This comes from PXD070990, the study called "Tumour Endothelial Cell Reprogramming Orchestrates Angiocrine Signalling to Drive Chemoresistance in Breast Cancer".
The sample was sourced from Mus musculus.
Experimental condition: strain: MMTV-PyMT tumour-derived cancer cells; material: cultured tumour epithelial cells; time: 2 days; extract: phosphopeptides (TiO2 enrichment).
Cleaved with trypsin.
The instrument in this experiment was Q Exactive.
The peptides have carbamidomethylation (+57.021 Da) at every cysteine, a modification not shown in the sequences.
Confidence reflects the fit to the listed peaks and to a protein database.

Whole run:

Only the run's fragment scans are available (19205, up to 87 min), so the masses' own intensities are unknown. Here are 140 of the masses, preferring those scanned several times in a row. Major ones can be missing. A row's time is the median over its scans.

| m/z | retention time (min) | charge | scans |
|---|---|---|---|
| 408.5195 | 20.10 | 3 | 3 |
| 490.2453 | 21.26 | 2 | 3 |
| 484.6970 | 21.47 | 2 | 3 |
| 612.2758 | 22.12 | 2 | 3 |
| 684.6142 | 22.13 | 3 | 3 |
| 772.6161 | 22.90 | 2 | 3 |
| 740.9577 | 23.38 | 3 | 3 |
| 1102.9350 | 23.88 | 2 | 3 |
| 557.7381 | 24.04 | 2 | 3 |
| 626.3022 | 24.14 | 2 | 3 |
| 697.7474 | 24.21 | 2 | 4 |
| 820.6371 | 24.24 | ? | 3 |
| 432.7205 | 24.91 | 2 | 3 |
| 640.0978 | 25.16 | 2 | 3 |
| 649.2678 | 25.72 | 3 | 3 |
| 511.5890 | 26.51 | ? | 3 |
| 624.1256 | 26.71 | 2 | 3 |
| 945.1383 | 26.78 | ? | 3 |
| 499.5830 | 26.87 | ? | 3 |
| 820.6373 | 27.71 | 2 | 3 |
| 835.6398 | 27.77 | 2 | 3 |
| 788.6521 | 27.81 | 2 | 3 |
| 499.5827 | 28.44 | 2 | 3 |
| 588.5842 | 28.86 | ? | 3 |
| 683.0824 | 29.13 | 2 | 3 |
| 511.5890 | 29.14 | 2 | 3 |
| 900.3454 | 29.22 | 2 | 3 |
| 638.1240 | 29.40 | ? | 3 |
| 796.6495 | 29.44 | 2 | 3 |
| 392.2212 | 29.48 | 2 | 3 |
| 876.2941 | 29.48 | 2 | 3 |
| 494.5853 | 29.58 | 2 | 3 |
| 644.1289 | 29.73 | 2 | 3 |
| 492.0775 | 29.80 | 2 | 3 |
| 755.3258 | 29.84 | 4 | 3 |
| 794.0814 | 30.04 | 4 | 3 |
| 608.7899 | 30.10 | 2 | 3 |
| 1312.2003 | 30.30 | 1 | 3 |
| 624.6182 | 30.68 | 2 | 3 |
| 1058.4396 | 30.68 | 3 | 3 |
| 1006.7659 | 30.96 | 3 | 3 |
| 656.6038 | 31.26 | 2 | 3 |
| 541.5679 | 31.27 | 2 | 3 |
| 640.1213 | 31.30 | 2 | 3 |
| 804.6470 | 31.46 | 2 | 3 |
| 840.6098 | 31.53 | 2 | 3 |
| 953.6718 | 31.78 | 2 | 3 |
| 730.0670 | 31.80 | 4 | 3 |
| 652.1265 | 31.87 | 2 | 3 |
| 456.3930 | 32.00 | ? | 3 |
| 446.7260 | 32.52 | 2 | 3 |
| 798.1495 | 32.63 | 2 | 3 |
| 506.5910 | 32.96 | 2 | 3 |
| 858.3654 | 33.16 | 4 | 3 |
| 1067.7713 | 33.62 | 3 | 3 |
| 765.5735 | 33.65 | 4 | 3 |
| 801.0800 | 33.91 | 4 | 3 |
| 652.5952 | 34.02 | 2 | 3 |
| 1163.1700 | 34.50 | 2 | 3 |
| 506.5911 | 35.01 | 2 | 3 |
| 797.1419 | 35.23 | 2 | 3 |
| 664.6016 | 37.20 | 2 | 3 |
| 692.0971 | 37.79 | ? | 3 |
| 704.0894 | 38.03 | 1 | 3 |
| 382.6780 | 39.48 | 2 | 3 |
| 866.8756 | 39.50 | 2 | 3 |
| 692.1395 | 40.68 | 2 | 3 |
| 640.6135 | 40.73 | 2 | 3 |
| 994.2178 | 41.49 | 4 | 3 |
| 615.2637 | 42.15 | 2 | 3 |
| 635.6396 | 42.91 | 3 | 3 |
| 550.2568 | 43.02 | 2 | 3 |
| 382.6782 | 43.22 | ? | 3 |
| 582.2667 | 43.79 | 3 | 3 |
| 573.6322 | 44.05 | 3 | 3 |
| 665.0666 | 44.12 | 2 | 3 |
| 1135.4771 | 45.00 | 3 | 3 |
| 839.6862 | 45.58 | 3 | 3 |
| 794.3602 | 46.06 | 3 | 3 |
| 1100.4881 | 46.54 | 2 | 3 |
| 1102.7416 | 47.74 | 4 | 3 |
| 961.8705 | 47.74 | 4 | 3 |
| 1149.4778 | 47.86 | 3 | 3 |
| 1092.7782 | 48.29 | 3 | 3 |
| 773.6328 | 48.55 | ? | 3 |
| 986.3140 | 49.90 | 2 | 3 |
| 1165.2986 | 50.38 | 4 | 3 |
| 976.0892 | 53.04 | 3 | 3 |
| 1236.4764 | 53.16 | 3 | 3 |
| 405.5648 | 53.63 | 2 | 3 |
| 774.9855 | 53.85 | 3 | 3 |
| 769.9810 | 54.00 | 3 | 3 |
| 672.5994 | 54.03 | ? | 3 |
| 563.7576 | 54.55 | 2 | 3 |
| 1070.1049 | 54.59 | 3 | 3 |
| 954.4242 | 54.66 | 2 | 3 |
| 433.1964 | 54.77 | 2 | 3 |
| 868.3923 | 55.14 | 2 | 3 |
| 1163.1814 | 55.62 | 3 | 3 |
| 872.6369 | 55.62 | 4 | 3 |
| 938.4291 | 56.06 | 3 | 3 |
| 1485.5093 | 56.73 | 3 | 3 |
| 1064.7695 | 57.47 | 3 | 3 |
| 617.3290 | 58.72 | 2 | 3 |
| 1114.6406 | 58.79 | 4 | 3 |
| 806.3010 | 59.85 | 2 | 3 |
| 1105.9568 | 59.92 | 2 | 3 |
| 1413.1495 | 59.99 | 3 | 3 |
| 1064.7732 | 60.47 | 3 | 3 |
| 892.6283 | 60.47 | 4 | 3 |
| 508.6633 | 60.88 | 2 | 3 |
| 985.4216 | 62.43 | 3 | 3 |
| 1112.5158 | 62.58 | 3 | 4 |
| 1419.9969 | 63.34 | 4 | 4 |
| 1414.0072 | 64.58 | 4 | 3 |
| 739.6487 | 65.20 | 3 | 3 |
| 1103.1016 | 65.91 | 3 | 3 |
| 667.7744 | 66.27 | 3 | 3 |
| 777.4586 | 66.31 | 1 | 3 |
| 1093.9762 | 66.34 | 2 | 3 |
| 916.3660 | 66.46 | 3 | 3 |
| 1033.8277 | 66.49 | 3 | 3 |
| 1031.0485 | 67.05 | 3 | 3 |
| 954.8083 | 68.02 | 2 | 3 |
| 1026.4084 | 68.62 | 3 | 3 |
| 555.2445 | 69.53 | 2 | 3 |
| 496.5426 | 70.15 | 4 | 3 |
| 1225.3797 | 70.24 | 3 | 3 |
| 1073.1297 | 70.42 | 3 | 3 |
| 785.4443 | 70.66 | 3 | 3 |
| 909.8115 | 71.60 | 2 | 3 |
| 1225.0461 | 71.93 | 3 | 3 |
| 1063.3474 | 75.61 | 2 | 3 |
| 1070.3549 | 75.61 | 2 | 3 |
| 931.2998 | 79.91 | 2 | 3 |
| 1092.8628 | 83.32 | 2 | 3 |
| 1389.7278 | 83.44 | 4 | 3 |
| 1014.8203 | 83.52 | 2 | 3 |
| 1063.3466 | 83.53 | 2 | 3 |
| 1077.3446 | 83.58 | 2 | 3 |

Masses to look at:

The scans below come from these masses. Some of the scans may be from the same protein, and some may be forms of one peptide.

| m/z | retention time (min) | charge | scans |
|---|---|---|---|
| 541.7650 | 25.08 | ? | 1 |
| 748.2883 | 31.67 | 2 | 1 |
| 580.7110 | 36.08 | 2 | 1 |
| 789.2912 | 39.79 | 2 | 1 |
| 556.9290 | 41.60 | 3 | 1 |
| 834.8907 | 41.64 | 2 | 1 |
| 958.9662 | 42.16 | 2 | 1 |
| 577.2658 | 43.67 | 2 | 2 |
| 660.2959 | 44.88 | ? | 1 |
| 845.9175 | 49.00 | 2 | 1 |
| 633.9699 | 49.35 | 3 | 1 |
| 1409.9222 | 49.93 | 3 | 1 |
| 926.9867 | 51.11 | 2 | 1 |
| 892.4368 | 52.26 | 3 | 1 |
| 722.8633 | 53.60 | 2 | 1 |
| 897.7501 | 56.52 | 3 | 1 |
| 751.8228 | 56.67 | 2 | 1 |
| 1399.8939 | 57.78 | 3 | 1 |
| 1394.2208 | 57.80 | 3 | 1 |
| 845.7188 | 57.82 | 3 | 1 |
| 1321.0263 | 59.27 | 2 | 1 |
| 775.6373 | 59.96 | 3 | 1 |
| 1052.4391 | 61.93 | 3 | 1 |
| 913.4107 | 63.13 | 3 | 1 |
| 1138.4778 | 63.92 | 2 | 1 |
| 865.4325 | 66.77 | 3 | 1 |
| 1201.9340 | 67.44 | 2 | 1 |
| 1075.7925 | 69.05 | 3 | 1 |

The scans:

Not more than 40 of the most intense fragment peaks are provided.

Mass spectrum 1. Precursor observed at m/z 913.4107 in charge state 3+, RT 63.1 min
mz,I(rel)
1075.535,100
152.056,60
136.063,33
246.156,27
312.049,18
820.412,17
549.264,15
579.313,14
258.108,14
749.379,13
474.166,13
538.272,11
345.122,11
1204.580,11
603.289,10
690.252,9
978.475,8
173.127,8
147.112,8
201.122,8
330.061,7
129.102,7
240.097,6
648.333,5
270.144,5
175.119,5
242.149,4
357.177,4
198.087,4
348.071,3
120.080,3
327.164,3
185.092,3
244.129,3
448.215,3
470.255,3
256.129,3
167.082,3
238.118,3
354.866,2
Peaks accounted for: y1 (175.12) | y2 (246.16) | y4 (448.22) | y5 (549.26) | y6 (648.33) | y7 (749.38) | y8 (820.41) | y11 (1075.54) | y11^2 (538.27) | y12 (1204.58) | b2-H3PO4 (198.09) | b3-H3PO4 (345.12) | b4-H3PO4 (474.17) | internal PS-H2O (167.08) | internal SI-CO (173.13) | internal PS (185.09) | internal SI (201.12) | internal PSA-H2O (238.12) | internal QE-H2O (240.10) | internal IQ (242.15) | internal AAT (244.13) | internal PSA (256.13) | internal QE (258.11) | internal PSAA (327.16) | Imm-F (120.08)
First choice: S(ph)QM(ox)EFSISSLSIQEPSAATVTSDAR
Conf.: 60%
Competing matches: SQM(ox)EFSISSLS(ph)IQEPSAATVTSDAR, probability 10%; SQM(ox)EFSIS(ph)SLSIQEPSAATVTSDAR, probability 10%; SQM(ox)EFS(ph)ISSLSIQEPSAATVTSDAR, probability 10%
The peaks do not settle the modification site.
From: Uncharacterized protein C1orf198 homolog (Q8C3W1)

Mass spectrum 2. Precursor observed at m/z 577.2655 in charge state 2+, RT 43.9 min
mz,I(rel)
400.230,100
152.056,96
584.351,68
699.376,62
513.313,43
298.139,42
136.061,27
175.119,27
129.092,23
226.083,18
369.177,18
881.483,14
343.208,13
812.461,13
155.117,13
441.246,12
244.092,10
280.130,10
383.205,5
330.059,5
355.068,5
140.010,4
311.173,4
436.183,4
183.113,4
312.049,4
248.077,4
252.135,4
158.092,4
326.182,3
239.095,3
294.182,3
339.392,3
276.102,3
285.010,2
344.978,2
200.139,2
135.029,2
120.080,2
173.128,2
Peaks accounted for: y1 (175.12) | y3 (343.21) | y4 (400.23) | y5 (513.31) | y6 (584.35) | y7 (699.38) | y8 (812.46) | y1-NH3 (158.09) | y3-NH3 (326.18) | y4-NH3 (383.21) | y9-H3PO4 (881.48) | y9-H3PO4^2 (441.25) | b3-H3PO4 (244.09)
First choice: SSS(ph)LDALGPAR
Conf.: 95%
From: Uncharacterized protein C1orf198 homolog (Q8C3W1)

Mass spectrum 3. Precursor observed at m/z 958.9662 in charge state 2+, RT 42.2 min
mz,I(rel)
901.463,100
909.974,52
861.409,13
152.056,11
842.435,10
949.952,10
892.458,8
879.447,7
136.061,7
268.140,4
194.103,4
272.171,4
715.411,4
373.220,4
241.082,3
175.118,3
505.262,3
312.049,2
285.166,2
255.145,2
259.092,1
Peaks accounted for: y1 (175.12) | y2 (272.17) | y3 (373.22) | y8 (842.44) | b2 (285.17) | y2-NH3 (255.15) | b2-NH3 (268.14) | precursor-H3PO4^2 (909.97) | precursor-H2O^2 (949.95)
First choice: QRPAS(ph)LVQDTAPAETPR
Conf.: 85%
Competing matches: none of these, probability 15%
From: Heme oxygenase 1 (Hmox1, P14901)

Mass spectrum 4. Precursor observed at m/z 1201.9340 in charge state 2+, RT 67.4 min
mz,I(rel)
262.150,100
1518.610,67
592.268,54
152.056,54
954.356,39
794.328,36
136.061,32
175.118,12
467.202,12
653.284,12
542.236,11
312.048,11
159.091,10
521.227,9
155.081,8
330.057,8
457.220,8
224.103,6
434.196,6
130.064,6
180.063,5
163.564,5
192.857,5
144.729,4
Peaks accounted for: y1 (175.12) | y2 (262.15) | y4 (434.20) | y5 (521.23) | y6 (592.27) | y8 (794.33) | y9 (954.36) | b2 (155.08) | b5-H2O (467.20) | b6-H2O (653.28) | Imm-W (159.09)
First choice: GPGSWWTS(ph)TES(ph)LCSDASGDSR
Conf.: 20%
Competing matches: GPGS(ph)WWTSTES(ph)LCSDASGDSR, probability 20%; GPGSWWT(ph)STES(ph)LCSDASGDSR, probability 15%; GPGSWWTST(ph)ES(ph)LCSDASGDSR, probability 5%; none of these, probability 40%
The peaks do not settle the modification site.
From: KN motif and ankyrin repeat domain-containing protein 2 (Kank2, Q8BX02), if the peptide is right

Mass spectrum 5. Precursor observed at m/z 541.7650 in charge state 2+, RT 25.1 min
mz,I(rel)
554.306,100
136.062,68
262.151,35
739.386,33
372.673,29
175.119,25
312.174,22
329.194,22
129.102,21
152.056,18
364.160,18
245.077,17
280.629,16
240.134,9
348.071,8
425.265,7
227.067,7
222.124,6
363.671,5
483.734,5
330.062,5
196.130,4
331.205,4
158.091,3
Peaks accounted for: y1 (175.12) | y3 (329.19) | y5 (554.31) | y7 (739.39) | b2 (245.08) | y1-NH3 (158.09) | b2-H2O (227.07)
First choice: EDVGQPQPGR
Conf.: 90%
From: Transgelin-2 (Tagln2, Q9WVA4)

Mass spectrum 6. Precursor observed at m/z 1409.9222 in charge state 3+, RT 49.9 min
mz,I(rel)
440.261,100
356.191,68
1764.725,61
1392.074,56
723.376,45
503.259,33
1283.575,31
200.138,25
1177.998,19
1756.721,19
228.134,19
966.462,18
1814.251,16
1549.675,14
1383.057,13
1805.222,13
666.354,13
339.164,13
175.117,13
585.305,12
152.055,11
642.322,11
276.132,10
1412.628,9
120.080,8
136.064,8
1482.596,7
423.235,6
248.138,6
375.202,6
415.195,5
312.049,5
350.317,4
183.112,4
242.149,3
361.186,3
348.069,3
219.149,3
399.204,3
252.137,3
Peaks accounted for: y1 (175.12) | y4 (440.26) | y6 (666.35) | y7 (723.38) | y9 (966.46) | y12 (1283.58) | y13 (1412.63) | y14 (1549.68) | y22^2 (1178.00) | y26^2 (1392.07) | b2 (228.13) | b3 (356.19) | b4 (503.26) | y4-NH3 (423.24) | y26-H2O^2 (1383.06) | y34-H3PO4^2 (1764.73) | y35-H3PO4^2 (1814.25) | b3-NH3 (339.16) | b5-NH3 (585.31) | b6-NH3 (642.32) | a2 (200.14) | internal LQ (242.15) | internal QF-CO (248.14) | internal QF (276.13) | internal QFV (375.20) | Imm-F (120.08)
First choice: NLQFVGVNGGYES(ph)PSEDSSTAENSEHESTENEGPEPPAR
Conf.: 85%
Competing matches: none of these, probability 15%
From: KN motif and ankyrin repeat domain-containing protein 2 (Kank2, Q8BX02)

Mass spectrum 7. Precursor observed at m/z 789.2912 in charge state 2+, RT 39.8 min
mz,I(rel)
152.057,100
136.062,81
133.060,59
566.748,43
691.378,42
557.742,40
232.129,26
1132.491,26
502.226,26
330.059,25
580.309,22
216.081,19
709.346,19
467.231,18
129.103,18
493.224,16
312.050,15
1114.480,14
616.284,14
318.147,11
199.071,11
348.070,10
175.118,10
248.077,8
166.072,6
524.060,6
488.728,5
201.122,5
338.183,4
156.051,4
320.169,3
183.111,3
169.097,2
Peaks accounted for: y1 (133.06) | y2 (232.13) | b2 (201.12) | b3 (338.18) | b4 (467.23) | b5 (580.31) | b6 (709.35) | b2-H2O (183.11) | b3-H2O (320.17)
First choice: ISHELES(ph)SSS(ph)EVN
Conf.: 25%
Competing matches: ISHELESS(ph)SS(ph)EVN, probability 15%; ISHELES(ph)SS(ph)SEVN, probability 15%; ISHELES(ph)S(ph)SSEVN, probability 15%; none of these, probability 30%
The peaks do not settle the modification site.
From: Osteopontin (Spp1, P10923), if the peptide is right

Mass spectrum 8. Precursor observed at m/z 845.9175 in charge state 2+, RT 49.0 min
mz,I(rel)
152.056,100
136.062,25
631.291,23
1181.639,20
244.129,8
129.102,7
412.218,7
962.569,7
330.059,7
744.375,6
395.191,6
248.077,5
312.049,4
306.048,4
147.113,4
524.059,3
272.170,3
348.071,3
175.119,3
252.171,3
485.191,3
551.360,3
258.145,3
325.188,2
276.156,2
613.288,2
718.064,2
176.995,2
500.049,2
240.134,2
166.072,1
Peaks accounted for: y1 (147.11) | y2 (276.16) | y5 (631.29) | y6 (744.38) | y10 (1181.64) | b2 (244.13) | y1-H2O (129.10) | y2-H2O (258.15) | b4-H3PO4 (412.22) | b9-H3PO4 (962.57) | internal VPQ (325.19)
First choice: KDS(ph)VPQVLLPEEEK
Conf.: 90%
From: Rho guanine nucleotide exchange factor 6 (Arhgef6, Q8K4I3)

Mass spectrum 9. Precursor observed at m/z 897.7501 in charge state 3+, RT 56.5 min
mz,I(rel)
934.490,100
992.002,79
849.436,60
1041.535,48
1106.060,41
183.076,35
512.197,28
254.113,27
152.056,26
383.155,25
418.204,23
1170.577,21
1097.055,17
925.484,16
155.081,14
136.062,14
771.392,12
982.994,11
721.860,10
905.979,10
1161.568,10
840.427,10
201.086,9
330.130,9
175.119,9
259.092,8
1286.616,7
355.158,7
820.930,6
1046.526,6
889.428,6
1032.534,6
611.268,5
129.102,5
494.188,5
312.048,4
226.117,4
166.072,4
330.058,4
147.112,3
Peaks accounted for: y1 (175.12) | y3 (418.20) | y8 (889.43) | y11 (1286.62) | y12^2 (721.86) | y13^2 (771.39) | y14^2 (820.93) | y15^2 (849.44) | y16^2 (905.98) | y17^2 (934.49) | y18^2 (992.00) | y19^2 (1041.54) | y20^2 (1106.06) | y21^2 (1170.58) | y15-H2O^2 (840.43) | y17-H2O^2 (925.48) | y18-H2O^2 (982.99) | y19-H2O^2 (1032.53) | y20-H2O^2 (1097.06) | y21-H2O^2 (1161.57) | b2-H3PO4 (183.08) | b3-H3PO4 (254.11) | b4-H3PO4 (383.16) | b5-H3PO4 (512.20) | b6-H3PO4 (611.27) | internal AE (201.09) | internal EE (259.09) | internal AEE (330.13)
First choice: (ac)-S(ph)AAEEVDGLGVVRPHYGSVLDNER
Conf.: 99%
From: Ras GTPase-activating-like protein IQGAP1 (Iqgap1, Q9JKF1)

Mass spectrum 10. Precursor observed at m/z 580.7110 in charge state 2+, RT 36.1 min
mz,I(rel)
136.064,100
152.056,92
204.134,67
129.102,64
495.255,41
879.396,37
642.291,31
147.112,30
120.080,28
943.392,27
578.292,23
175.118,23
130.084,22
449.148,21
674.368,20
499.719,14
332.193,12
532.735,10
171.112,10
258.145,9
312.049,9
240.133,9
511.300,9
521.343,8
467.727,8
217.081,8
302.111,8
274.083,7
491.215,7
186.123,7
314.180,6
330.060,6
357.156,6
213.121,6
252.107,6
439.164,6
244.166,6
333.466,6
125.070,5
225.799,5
Peaks accounted for: y1 (147.11) | y2 (204.13) | y3 (332.19) | y4 (495.26) | y5 (642.29) | y1-H2O (129.10) | y1-NH3 (130.08) | y2-H2O (186.12) | y3-H2O (314.18) | y5-CH4SO (578.29) | b3-H3PO4 (274.08) | internal M(ox)YQ (439.16) | Imm-F (120.08)
First choice: M(ox)S(ph)GFM(ox)YQGK
Conf.: 99%
From: Rho guanine nucleotide exchange factor 6 (Arhgef6, Q8K4I3)

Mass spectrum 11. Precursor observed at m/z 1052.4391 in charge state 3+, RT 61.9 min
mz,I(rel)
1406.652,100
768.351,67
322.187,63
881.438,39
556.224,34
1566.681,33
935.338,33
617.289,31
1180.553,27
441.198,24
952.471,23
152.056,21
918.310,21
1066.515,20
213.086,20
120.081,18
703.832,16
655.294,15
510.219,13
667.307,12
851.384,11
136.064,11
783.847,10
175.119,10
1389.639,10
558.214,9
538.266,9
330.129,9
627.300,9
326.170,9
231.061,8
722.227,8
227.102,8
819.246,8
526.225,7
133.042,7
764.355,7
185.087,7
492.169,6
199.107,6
Peaks accounted for: y1 (175.12) | y2 (322.19) | y4 (538.27) | y5 (667.31) | y6 (768.35) | y7 (881.44) | y8 (952.47) | y9 (1066.52) | y10 (1180.55) | y12 (1406.65) | y12^2 (703.83) | y13 (1566.68) | y13^2 (783.85) | b2 (231.06) | b6 (722.23) | b8 (935.34) | y12-NH3 (1389.64) | b7-NH3 (819.25) | b8-NH3 (918.31) | internal PE-CO (199.11) | internal PD (213.09) | internal PE (227.10) | internal PDI (326.17) | internal DDV (330.13) | internal PDID (441.20) | internal DFDN (492.17) | internal PENNA (526.23) | internal PDIDD (556.22) | internal PDIDDV (655.29) | Imm-F (120.08) | Imm-C(cam) (133.04)
First choice: DDFDNDNVPDIDDVCPENNAITETDFR
Conf.: 99%
From: Thrombospondin-2 (Thbs2, Q03350)

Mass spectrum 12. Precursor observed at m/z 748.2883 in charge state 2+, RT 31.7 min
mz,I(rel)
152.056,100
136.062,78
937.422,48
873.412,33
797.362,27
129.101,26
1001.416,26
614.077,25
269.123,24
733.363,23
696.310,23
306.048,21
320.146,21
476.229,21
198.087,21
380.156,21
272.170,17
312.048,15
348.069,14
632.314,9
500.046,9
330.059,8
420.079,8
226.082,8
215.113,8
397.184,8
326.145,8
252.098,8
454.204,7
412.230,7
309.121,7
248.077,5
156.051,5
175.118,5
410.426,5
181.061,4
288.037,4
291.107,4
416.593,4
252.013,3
Peaks accounted for: y1 (175.12) | y2 (272.17) | y4 (476.23) | y6 (696.31) | y7 (797.36) | y9 (1001.42) | y4-CH4SO (412.23) | y6-CH4SO (632.31) | y7-CH4SO (733.36) | y9-CH4SO (937.42) | b3-H3PO4 (198.09) | b4-H3PO4 (326.15) | b5-H3PO4 (397.18) | b6-H3PO4 (454.20)
First choice: GAS(ph)QAGM(ox)TGYGM(ox)PR
Conf.: 99%
From: Transgelin-2 (Tagln2, Q9WVA4) (or a close relative)

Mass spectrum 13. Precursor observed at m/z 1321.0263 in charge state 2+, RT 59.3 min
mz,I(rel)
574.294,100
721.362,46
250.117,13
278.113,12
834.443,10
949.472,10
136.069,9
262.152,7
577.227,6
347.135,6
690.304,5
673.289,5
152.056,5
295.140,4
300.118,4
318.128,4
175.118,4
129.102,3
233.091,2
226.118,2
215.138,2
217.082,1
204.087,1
Peaks accounted for: y1 (175.12) | y2 (262.15) | y5 (574.29) | y6 (721.36) | y7 (834.44) | y8 (949.47) | b2 (278.11) | b3-H3PO4 (347.14) | b5-H3PO4 (577.23) | b6-H3PO4 (690.30) | a2 (250.12) | internal TI (215.14)
First choice: NYS(ph)ETIEVDDSDEDDIFPTNSR
Conf.: 55%
Competing matches: NYSETIEVDDS(ph)DEDDIFPTNSR, probability 20%; NYSET(ph)IEVDDSDEDDIFPTNSR, probability 15%
The peaks do not settle the modification site.
From: Double-strand break repair protein MRE11 (Mre11, Q61216)

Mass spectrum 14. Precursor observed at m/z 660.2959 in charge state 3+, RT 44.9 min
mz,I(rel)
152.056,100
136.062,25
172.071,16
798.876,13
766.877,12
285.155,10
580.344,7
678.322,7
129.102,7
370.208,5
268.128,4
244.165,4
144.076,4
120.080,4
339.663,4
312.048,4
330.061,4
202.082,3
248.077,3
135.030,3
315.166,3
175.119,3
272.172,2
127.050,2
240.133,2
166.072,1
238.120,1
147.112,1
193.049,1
Peaks accounted for: y1 (147.11) | y2 (244.17) | y6 (678.32) | y6^2 (339.66) | b2 (172.07) | b3 (285.16) | y1-H2O (129.10) | y4-H3PO4 (370.21) | y6-H3PO4 (580.34) | y16-H3PO4^2 (798.88) | b3-NH3 (268.13) | a2 (144.08) | Imm-F (120.08)
First choice: NGIGPM(ox)GHSEFSAPIGS(ph)PK
Conf.: 90%
From: Protein bicaudal C homolog 1 (Bicc1, Q99MQ1)

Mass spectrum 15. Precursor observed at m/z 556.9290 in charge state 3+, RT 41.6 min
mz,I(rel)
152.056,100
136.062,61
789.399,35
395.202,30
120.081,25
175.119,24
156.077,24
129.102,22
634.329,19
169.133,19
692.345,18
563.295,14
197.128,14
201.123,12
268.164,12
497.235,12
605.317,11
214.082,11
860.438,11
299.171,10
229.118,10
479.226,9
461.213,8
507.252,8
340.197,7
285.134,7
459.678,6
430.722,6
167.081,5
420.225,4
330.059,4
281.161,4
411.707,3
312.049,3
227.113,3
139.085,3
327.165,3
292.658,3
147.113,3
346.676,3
Peaks accounted for: y1 (156.08) | y2 (227.11) | y3 (340.20) | y6 (605.32) | y7 (692.35) | y7^2 (346.68) | y8 (789.40) | y8^2 (395.20) | y9 (860.44) | y9^2 (430.72) | b3-H3PO4 (214.08) | b4-H3PO4 (327.17) | internal PVA (268.16) | internal PSAGHL (563.30)
First choice: S(ph)SGLSTPVAPSAGHLAH
Conf.: 35%
Competing matches: SS(ph)GLSTPVAPSAGHLAH, probability 30%; SSGLST(ph)PVAPSAGHLAH, probability 25%; SSGLS(ph)TPVAPSAGHLAH, probability 10%
The peaks do not settle the modification site.
From: KN motif and ankyrin repeat domain-containing protein 2 (Kank2, Q8BX02)

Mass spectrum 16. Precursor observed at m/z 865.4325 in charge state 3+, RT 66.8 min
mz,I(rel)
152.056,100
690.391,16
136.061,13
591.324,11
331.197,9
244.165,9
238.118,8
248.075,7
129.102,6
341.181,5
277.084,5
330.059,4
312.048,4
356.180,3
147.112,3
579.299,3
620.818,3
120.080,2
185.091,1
Peaks accounted for: y1 (147.11) | y3 (331.20) | y12^2 (579.30) | b3 (341.18) | b5 (591.32) | b6 (690.39) | y1-H2O (129.10) | y13-H3PO4^2 (620.82) | Imm-F (120.08)
First choice: (ac)-AQVLHVPAPFPGT(ph)PGQASPAAFPSK
Conf.: 45%
Competing matches: (ac)-AQVLHVPAPFPGTPGQAS(ph)PAAFPSK, probability 40%
The peaks do not settle the modification site.
From: KN motif and ankyrin repeat domain-containing protein 2 (Kank2, Q8BX02)

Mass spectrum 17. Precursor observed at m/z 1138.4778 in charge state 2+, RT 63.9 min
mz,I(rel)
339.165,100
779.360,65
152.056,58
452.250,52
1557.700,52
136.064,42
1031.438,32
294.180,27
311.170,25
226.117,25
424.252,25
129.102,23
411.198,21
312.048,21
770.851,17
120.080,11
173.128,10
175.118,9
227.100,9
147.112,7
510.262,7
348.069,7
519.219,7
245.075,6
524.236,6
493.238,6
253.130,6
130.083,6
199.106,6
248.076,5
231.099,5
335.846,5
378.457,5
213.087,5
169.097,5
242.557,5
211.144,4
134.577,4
Peaks accounted for: y1 (147.11) | y2 (294.18) | y4 (524.24) | b3 (339.17) | b4 (452.25) | y1-H2O (129.10) | a3 (311.17) | a4 (424.25) | internal APQN (411.20) | internal PQNAV (510.26) | Imm-F (120.08)
First choice: (pyro)-QNLLAPQNAVS(ph)S(ph)EEKDDFK
Conf.: 90%
From: Osteopontin (Spp1, P10923)

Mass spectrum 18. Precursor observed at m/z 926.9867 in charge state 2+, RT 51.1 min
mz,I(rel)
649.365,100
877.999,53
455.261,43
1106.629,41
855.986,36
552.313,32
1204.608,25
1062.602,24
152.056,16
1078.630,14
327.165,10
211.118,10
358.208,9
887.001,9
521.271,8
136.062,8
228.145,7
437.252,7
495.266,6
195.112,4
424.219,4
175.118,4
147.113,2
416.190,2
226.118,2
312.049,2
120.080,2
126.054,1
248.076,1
Peaks accounted for: y1 (147.11) | y4 (358.21) | y5 (455.26) | y6 (552.31) | y7 (649.37) | b2 (228.15) | b12 (1204.61) | b2-NH3 (211.12) | b5-H2O (495.27) | b12-H3PO4 (1106.63) | precursor-H3PO4^2 (878.00) | internal PP (195.11)
First choice: ARPTSAGGLS(ph)LLPPPPGGK
Conf.: 55%
Competing matches: ARPTS(ph)AGGLSLLPPPPGGK, probability 30%; ARPT(ph)SAGGLSLLPPPPGGK, probability 5%
The peaks do not settle the modification site.
From: Adaptin ear-binding coat-associated protein 2 (Necap2, Q9D1J1)

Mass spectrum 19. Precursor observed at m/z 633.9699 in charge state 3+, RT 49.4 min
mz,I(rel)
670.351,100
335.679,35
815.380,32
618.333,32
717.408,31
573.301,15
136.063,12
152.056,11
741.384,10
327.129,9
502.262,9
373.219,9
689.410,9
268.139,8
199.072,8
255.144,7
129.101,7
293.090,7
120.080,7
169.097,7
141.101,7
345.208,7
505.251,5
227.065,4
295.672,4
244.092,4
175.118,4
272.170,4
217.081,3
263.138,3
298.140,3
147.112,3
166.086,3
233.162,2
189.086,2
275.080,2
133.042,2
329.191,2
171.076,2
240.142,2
Relative to scan 3, the neutral mass is about 17.03 Da lighter. Recurring here: that scan's y1, y2 and y3. Moved by the same mass: that scan's b2 to 268.14.
Peaks accounted for: y1 (175.12) | y2 (272.17) | y3 (373.22) | y4 (502.26) | y5 (573.30) | y6 (670.35) | y6^2 (335.68) | y7 (741.38) | b2 (268.14) | b7 (815.38) | y2-NH3 (255.14) | b5-H3PO4 (505.25) | b6-H3PO4 (618.33) | b7-H3PO4 (717.41) | a2 (240.14) | internal PA-CO (141.10) | internal PA (169.10) | internal DT-CO (189.09) | internal DT-H2O (199.07) | internal DT (217.08) | internal QD (244.09) | internal PAE (298.14)
First choice: (pyro)-QRPAS(ph)LVQDTAPAETPR
Conf.: 99%
From: Heme oxygenase 1 (Hmox1, P14901)

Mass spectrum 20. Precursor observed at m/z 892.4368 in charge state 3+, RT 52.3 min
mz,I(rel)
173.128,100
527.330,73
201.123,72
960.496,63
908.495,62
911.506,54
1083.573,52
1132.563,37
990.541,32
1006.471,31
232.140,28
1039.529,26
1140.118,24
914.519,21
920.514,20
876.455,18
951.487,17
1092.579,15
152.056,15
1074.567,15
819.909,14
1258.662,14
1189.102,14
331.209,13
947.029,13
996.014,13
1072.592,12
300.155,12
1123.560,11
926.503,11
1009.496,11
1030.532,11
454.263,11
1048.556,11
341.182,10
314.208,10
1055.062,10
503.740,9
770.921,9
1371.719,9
Peaks accounted for: y2 (232.14) | y3 (331.21) | y5 (527.33) | y9 (1006.47) | y9^2 (503.74) | b2 (201.12) | b3 (314.21) | y9-H3PO4 (908.50) | y15-H3PO4^2 (819.91) | y16-H3PO4^2 (876.46) | y18-H3PO4^2 (960.50) | y19-H3PO4^2 (996.01) | y20-H3PO4^2 (1039.53) | y22-H3PO4^2 (1132.56) | y23-H3PO4^2 (1189.10) | a2 (173.13) | internal LGE (300.16)
First choice: SLLGESAPALHLNKGT(ph)PSQS(ph)PVVGR
Conf.: 75%
Competing matches: SLLGESAPALHLNKGT(ph)PS(ph)QSPVVGR, probability 15%
The peaks do not settle the modification site.
From: Arf-GAP domain and FG repeat-containing protein 1 (Agfg1, Q8K2K6)

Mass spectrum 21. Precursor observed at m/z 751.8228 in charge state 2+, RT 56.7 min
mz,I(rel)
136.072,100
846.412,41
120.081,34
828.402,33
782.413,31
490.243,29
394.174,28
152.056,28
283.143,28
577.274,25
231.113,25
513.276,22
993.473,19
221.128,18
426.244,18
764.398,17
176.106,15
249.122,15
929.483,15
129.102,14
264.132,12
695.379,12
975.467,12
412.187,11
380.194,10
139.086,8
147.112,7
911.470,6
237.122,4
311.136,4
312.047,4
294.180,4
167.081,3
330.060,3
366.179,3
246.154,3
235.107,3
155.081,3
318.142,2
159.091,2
Peaks accounted for: y2 (246.15) | y4 (490.24) | y5 (577.27) | b2 (249.12) | b3 (412.19) | y4-CH4SO (426.24) | y5-CH4SO (513.28) | y7-H3PO4^2 (380.19) | y8-H3PO4 (846.41) | y9-H3PO4 (993.47) | b2-H2O (231.11) | b3-H2O (394.17) | a2 (221.13) | internal FS (235.11) | internal YF-CO (283.14) | internal YF (311.14) | Imm-F (120.08)
First choice: FTYFSS(ph)LSPM(ox)AR
Conf.: 90%
Competing matches: FTYFS(ph)SLSPM(ox)AR, probability 10%
The peaks do not settle the modification site.
From: Uncharacterized protein C1orf198 homolog (Q8C3W1)

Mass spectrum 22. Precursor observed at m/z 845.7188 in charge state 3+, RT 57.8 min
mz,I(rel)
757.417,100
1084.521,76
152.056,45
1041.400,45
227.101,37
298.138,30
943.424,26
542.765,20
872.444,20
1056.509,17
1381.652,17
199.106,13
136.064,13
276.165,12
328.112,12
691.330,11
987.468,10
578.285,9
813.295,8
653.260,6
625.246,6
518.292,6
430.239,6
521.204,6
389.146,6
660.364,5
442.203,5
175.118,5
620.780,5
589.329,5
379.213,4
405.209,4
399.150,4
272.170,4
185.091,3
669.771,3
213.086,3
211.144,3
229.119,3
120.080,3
Peaks accounted for: y1 (175.12) | y2 (276.17) | y3 (405.21) | y4 (518.29) | y5 (589.33) | y6 (660.36) | y7 (757.42) | y7^2 (379.21) | y8 (872.44) | y9 (987.47) | y10 (1084.52) | y10^2 (542.77) | y11^2 (578.29) | y13 (1381.65) | y13^2 (691.33) | b5 (653.26) | b6 (813.30) | b8 (1041.40) | b8^2 (521.20) | b4-H3PO4 (442.20) | b8-H3PO4 (943.42) | b9-H3PO4 (1056.51) | internal PD-CO (185.09) | internal PE-CO (199.11) | internal LP (211.14) | internal PD (213.09) | internal PE (227.10) | internal LD (229.12) | internal PEA (298.14) | internal PDD (328.11) | internal CLD (389.15) | internal APDD (399.15) | internal PEAPDD (625.25)
First choice: SRS(ph)ELCLDLPEAPDDPAALETR
Conf.: 60%
Competing matches: S(ph)RSELCLDLPEAPDDPAALETR, probability 35%
The peaks do not settle the modification site.
From: KN motif and ankyrin repeat domain-containing protein 2 (Kank2, Q8BX02)

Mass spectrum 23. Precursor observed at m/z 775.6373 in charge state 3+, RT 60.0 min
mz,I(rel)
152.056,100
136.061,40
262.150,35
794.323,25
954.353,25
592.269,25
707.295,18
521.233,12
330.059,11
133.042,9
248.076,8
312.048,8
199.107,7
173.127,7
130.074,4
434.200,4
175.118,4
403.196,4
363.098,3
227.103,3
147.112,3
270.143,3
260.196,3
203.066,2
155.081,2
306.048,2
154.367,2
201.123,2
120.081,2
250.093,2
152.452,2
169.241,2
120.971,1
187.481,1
Peaks accounted for: y1 (175.12) | y2 (262.15) | y4 (434.20) | y5 (521.23) | y6 (592.27) | y7 (707.30) | y8 (794.32) | y9 (954.35) | b2 (155.08) | internal CSD (363.10) | Imm-C(cam) (133.04)
First choice: GPGSWWTSTES(ph)LCSDASGDSR selected as M+2
Conf.: 30%
Competing matches: GPGS(ph)WWTSTESLCSDASGDSR selected as M+2, probability 25%; GPGSWWTS(ph)TESLCSDASGDSR selected as M+2, probability 15%; GPGSWWTST(ph)ESLCSDASGDSR selected as M+2, probability 10%; none of these, probability 20%
The peaks do not settle the modification site.
From: KN motif and ankyrin repeat domain-containing protein 2 (Kank2, Q8BX02), if the peptide is right

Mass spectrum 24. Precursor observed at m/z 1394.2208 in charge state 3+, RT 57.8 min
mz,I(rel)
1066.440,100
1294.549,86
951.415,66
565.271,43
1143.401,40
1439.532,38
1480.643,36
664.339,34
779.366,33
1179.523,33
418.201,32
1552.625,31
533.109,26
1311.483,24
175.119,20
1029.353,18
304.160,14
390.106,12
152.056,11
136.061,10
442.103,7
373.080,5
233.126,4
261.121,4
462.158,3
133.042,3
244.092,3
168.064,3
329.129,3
Peaks accounted for: y1 (175.12) | y2 (304.16) | y3 (418.20) | y4 (565.27) | y5 (664.34) | y6 (779.37) | y8 (951.42) | y9 (1066.44) | y10 (1179.52) | y11 (1294.55) | y13 (1480.64) | b3 (373.08) | b4 (533.11) | b8 (1029.35) | b9 (1143.40) | b11 (1311.48) | b12 (1439.53) | b13 (1552.63) | a1 (133.04) | internal PY-CO (233.13) | internal NE (244.09) | internal PY (261.12)
First choice: CDN(-nh3)CPYVHNPAQIDTDNNGEGDACSVDIDGDDVFNER
Conf.: 65%
Competing matches: none of these, probability 35%
From: Thrombospondin-2 (Thbs2, Q03350), if the peptide is right

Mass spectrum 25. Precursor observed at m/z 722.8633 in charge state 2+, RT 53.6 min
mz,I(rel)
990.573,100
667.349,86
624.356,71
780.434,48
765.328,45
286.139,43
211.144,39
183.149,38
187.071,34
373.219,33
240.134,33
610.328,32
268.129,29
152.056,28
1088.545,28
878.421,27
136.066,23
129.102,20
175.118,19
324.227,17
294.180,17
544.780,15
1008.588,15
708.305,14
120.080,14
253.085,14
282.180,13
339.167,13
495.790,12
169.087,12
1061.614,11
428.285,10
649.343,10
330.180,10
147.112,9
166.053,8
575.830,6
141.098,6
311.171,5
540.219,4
Peaks accounted for: y1 (175.12) | y3 (373.22) | y4 (540.22) | y6 (708.31) | y7 (765.33) | y8 (878.42) | y10 (1088.55) | y10^2 (544.78) | b2 (187.07) | b3 (286.14) | y6-H3PO4 (610.33) | y7-H3PO4 (667.35) | y8-H3PO4 (780.43) | y10-H3PO4 (990.57) | y10-H3PO4^2 (495.79) | y11-H3PO4 (1061.61) | y13-H2O^2 (649.34) | b3-H2O (268.13) | b4-H2O (339.17) | internal PL-CO (183.15) | internal PL (211.14) | internal APL (282.18) | internal PLL (324.23)
First choice: EGVAPLLGPAS(ph)PTR
Conf.: 98%
From: Kinase (Itpkb, B2RXC2)

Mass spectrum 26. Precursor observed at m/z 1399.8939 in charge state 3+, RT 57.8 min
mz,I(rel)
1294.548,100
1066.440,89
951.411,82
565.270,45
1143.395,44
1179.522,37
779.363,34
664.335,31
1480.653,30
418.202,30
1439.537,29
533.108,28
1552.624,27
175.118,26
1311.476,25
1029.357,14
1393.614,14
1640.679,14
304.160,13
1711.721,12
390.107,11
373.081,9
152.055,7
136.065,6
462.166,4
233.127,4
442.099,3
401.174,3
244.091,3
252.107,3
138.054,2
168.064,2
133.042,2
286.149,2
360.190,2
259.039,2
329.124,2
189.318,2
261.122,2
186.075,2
Peaks accounted for: y1 (175.12) | y2 (304.16) | y3 (418.20) | y4 (565.27) | y5 (664.34) | y6 (779.36) | y8 (951.41) | y9 (1066.44) | y10 (1179.52) | y11 (1294.55) | y12 (1393.61) | y13 (1480.65) | y14 (1640.68) | y15 (1711.72) | b3 (390.11) | y2-H2O (286.15) | y3-NH3 (401.17) | b3-NH3 (373.08) | b4-NH3 (533.11) | b8-NH3 (1029.36) | b9-NH3 (1143.40) | b11-NH3 (1311.48) | b12-NH3 (1439.54) | b13-NH3 (1552.62) | a1 (133.04) | internal PY-CO (233.13) | internal NE (244.09) | internal HN (252.11) | internal PY (261.12) | internal PYV (360.19) | internal CSVD (462.17)
First choice: CDNCPYVHNPAQIDTDNNGEGDACSVDIDGDDVFNER
Conf.: 90%
From: Thrombospondin-2 (Thbs2, Q03350)

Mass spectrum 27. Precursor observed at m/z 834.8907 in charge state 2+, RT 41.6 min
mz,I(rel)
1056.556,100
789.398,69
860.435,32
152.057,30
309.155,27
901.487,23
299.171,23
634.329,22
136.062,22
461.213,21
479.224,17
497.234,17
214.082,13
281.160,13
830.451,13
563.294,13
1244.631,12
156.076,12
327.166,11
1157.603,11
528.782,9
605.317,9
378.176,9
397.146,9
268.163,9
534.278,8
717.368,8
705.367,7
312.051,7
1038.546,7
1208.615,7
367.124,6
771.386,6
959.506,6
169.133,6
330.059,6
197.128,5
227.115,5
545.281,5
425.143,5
Peaks accounted for: y1 (156.08) | y2 (227.12) | y5 (534.28) | y6 (605.32) | y8 (789.40) | y9 (860.44) | y10 (959.51) | y11 (1056.56) | y11^2 (528.78) | y12 (1157.60) | y13 (1244.63) | b4 (425.14) | y8-H2O (771.39) | y11-H2O (1038.55) | b3-H3PO4 (214.08) | b4-H3PO4 (327.17) | a4 (397.15) | internal PV-CO (169.13) | internal PV (197.13) | internal PVA (268.16) | internal PSAGHL (563.29)
First choice: SS(ph)GLSTPVAPSAGHLAH
Conf.: 65%
Competing matches: S(ph)SGLSTPVAPSAGHLAH, probability 35%
The peaks do not settle the modification site.
From: KN motif and ankyrin repeat domain-containing protein 2 (Kank2, Q8BX02)

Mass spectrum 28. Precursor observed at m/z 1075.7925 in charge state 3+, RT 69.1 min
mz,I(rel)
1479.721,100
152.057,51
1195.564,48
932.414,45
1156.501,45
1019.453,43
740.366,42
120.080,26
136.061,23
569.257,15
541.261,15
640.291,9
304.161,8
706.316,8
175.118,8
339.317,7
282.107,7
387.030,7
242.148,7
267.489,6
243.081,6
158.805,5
Peaks accounted for: y1 (175.12) | y2 (304.16) | y5 (706.32) | y7 (932.41) | y8 (1019.45) | y9 (1156.50) | y12 (1479.72) | y12^2 (740.37) | y22-H3PO4^2 (1195.56) | b6-H3PO4 (569.26) | b7-H3PO4 (640.29) | internal VAA (242.15)
First choice: STDS(ph)PVAGS(ph)EDDLVAAAPLLHSPEWSEER
Conf.: 70%
Competing matches: S(ph)TDSPVAGS(ph)EDDLVAAAPLLHSPEWSEER, probability 15%; ST(ph)DSPVAGS(ph)EDDLVAAAPLLHSPEWSEER, probability 5%
The peaks do not settle the modification site.
From: Protein bicaudal C homolog 1 (Bicc1, Q99MQ1)

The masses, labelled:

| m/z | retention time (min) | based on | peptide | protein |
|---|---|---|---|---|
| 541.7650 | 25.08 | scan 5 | EDVGQPQPGR | Tagln2 |
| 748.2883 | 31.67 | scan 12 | GAS(ph)QAGM(ox)TGYGM(ox)PR | Tagln2 (or a close relative) |
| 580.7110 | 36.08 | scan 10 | M(ox)S(ph)GFM(ox)YQGK | Arhgef6 |
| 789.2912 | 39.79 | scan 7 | ISHELES(ph)SSS(ph)EVN (only a guess) | Spp1, if the peptide is right |
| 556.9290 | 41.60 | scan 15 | S(ph)SGLSTPVAPSAGHLAH (site uncertain) | Kank2 |
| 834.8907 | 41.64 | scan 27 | SS(ph)GLSTPVAPSAGHLAH (site uncertain) | Kank2 |
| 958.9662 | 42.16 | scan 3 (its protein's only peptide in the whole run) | QRPAS(ph)LVQDTAPAETPR | Hmox1 (rests on one peptide) |
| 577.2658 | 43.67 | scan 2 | SSS(ph)LDALGPAR | Uncharacterized protein C1orf198 homolog (Q8C3W1) |
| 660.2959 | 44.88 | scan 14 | NGIGPM(ox)GHSEFSAPIGS(ph)PK | Bicc1 |
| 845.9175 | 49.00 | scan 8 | KDS(ph)VPQVLLPEEEK | Arhgef6 |
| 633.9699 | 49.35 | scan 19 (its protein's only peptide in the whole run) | (pyro)-QRPAS(ph)LVQDTAPAETPR | Hmox1 (rests on one peptide) |
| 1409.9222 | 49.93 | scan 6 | NLQFVGVNGGYES(ph)PSEDSSTAENSEHESTENEGPEPPAR | Kank2 |
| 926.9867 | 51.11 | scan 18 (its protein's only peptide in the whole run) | ARPTSAGGLS(ph)LLPPPPGGK (site uncertain) | Necap2 (rests on one peptide) |
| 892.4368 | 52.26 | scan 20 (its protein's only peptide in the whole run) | SLLGESAPALHLNKGT(ph)PSQS(ph)PVVGR (site uncertain) | Agfg1 (rests on one peptide) |
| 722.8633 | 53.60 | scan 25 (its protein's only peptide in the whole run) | EGVAPLLGPAS(ph)PTR | Itpkb (rests on one peptide) |
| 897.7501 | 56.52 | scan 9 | (ac)-S(ph)AAEEVDGLGVVRPHYGSVLDNER | Iqgap1 |
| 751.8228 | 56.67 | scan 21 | FTYFSS(ph)LSPM(ox)AR (site uncertain) | Uncharacterized protein C1orf198 homolog (Q8C3W1) |
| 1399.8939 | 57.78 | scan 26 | CDNCPYVHNPAQIDTDNNGEGDACSVDIDGDDVFNER | Thbs2 |
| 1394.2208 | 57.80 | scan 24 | CDN(-nh3)CPYVHNPAQIDTDNNGEGDACSVDIDGDDVFNER (uncertain) | Thbs2, if the peptide is right |
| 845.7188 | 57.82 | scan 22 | SRS(ph)ELCLDLPEAPDDPAALETR (site uncertain) | Kank2 |
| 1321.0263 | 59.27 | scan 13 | NYS(ph)ETIEVDDSDEDDIFPTNSR (site uncertain) | Mre11 |
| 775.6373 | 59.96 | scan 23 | GPGSWWTSTES(ph)LCSDASGDSR selected as M+2 (only a guess) | Kank2, if the peptide is right |
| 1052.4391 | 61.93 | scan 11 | DDFDNDNVPDIDDVCPENNAITETDFR | Thbs2 |
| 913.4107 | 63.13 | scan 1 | S(ph)QM(ox)EFSISSLSIQEPSAATVTSDAR (site uncertain) | Uncharacterized protein C1orf198 homolog (Q8C3W1) |
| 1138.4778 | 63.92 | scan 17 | (pyro)-QNLLAPQNAVS(ph)S(ph)EEKDDFK | Spp1 |
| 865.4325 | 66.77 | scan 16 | (ac)-AQVLHVPAPFPGT(ph)PGQASPAAFPSK (site uncertain) | Kank2 |
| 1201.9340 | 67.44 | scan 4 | GPGSWWTS(ph)TES(ph)LCSDASGDSR (only a guess) | Kank2, if the peptide is right |
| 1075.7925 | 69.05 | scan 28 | STDS(ph)PVAGS(ph)EDDLVAAAPLLHSPEWSEER (site uncertain) | Bicc1 |

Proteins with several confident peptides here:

- Scans 1, 2 and 21: 3 peptides of Uncharacterized protein C1orf198 homolog (Q8C3W1). These scans cover residues 30-41, 130-154 and 174-184 of its 322 residues.
- Scans 5 and 12: 2 peptides of Transgelin-2 (Tagln2, Q9WVA4). These scans cover residues 40-49 and 183-196 of its 199 residues. 1 of the peptides could also come from a close relative.
- Scans 6, 15, 16, 22 and 27: 4 peptides of KN motif and ankyrin repeat domain-containing protein 2 (Kank2, Q8BX02). These scans cover residues 2-26, 173-189, 246-267 and 491-529 of its 843 residues. Scans 4 and 23 may belong here too.
- Scans 8 and 10: 2 peptides of Rho guanine nucleotide exchange factor 6 (Arhgef6, Q8K4I3). These scans cover residues 486-494 and 677-690 of its 771 residues.
- Scans 11 and 26: 2 peptides of Thrombospondin-2 (Thbs2, Q03350). These scans cover residues 776-812 and 934-960 of its 1172 residues. Scan 24 may belong here too.
- Scans 14 and 28: 2 peptides of Protein bicaudal C homolog 1 (Bicc1, Q99MQ1). These scans cover residues 24-52 and 822-840 of its 977 residues.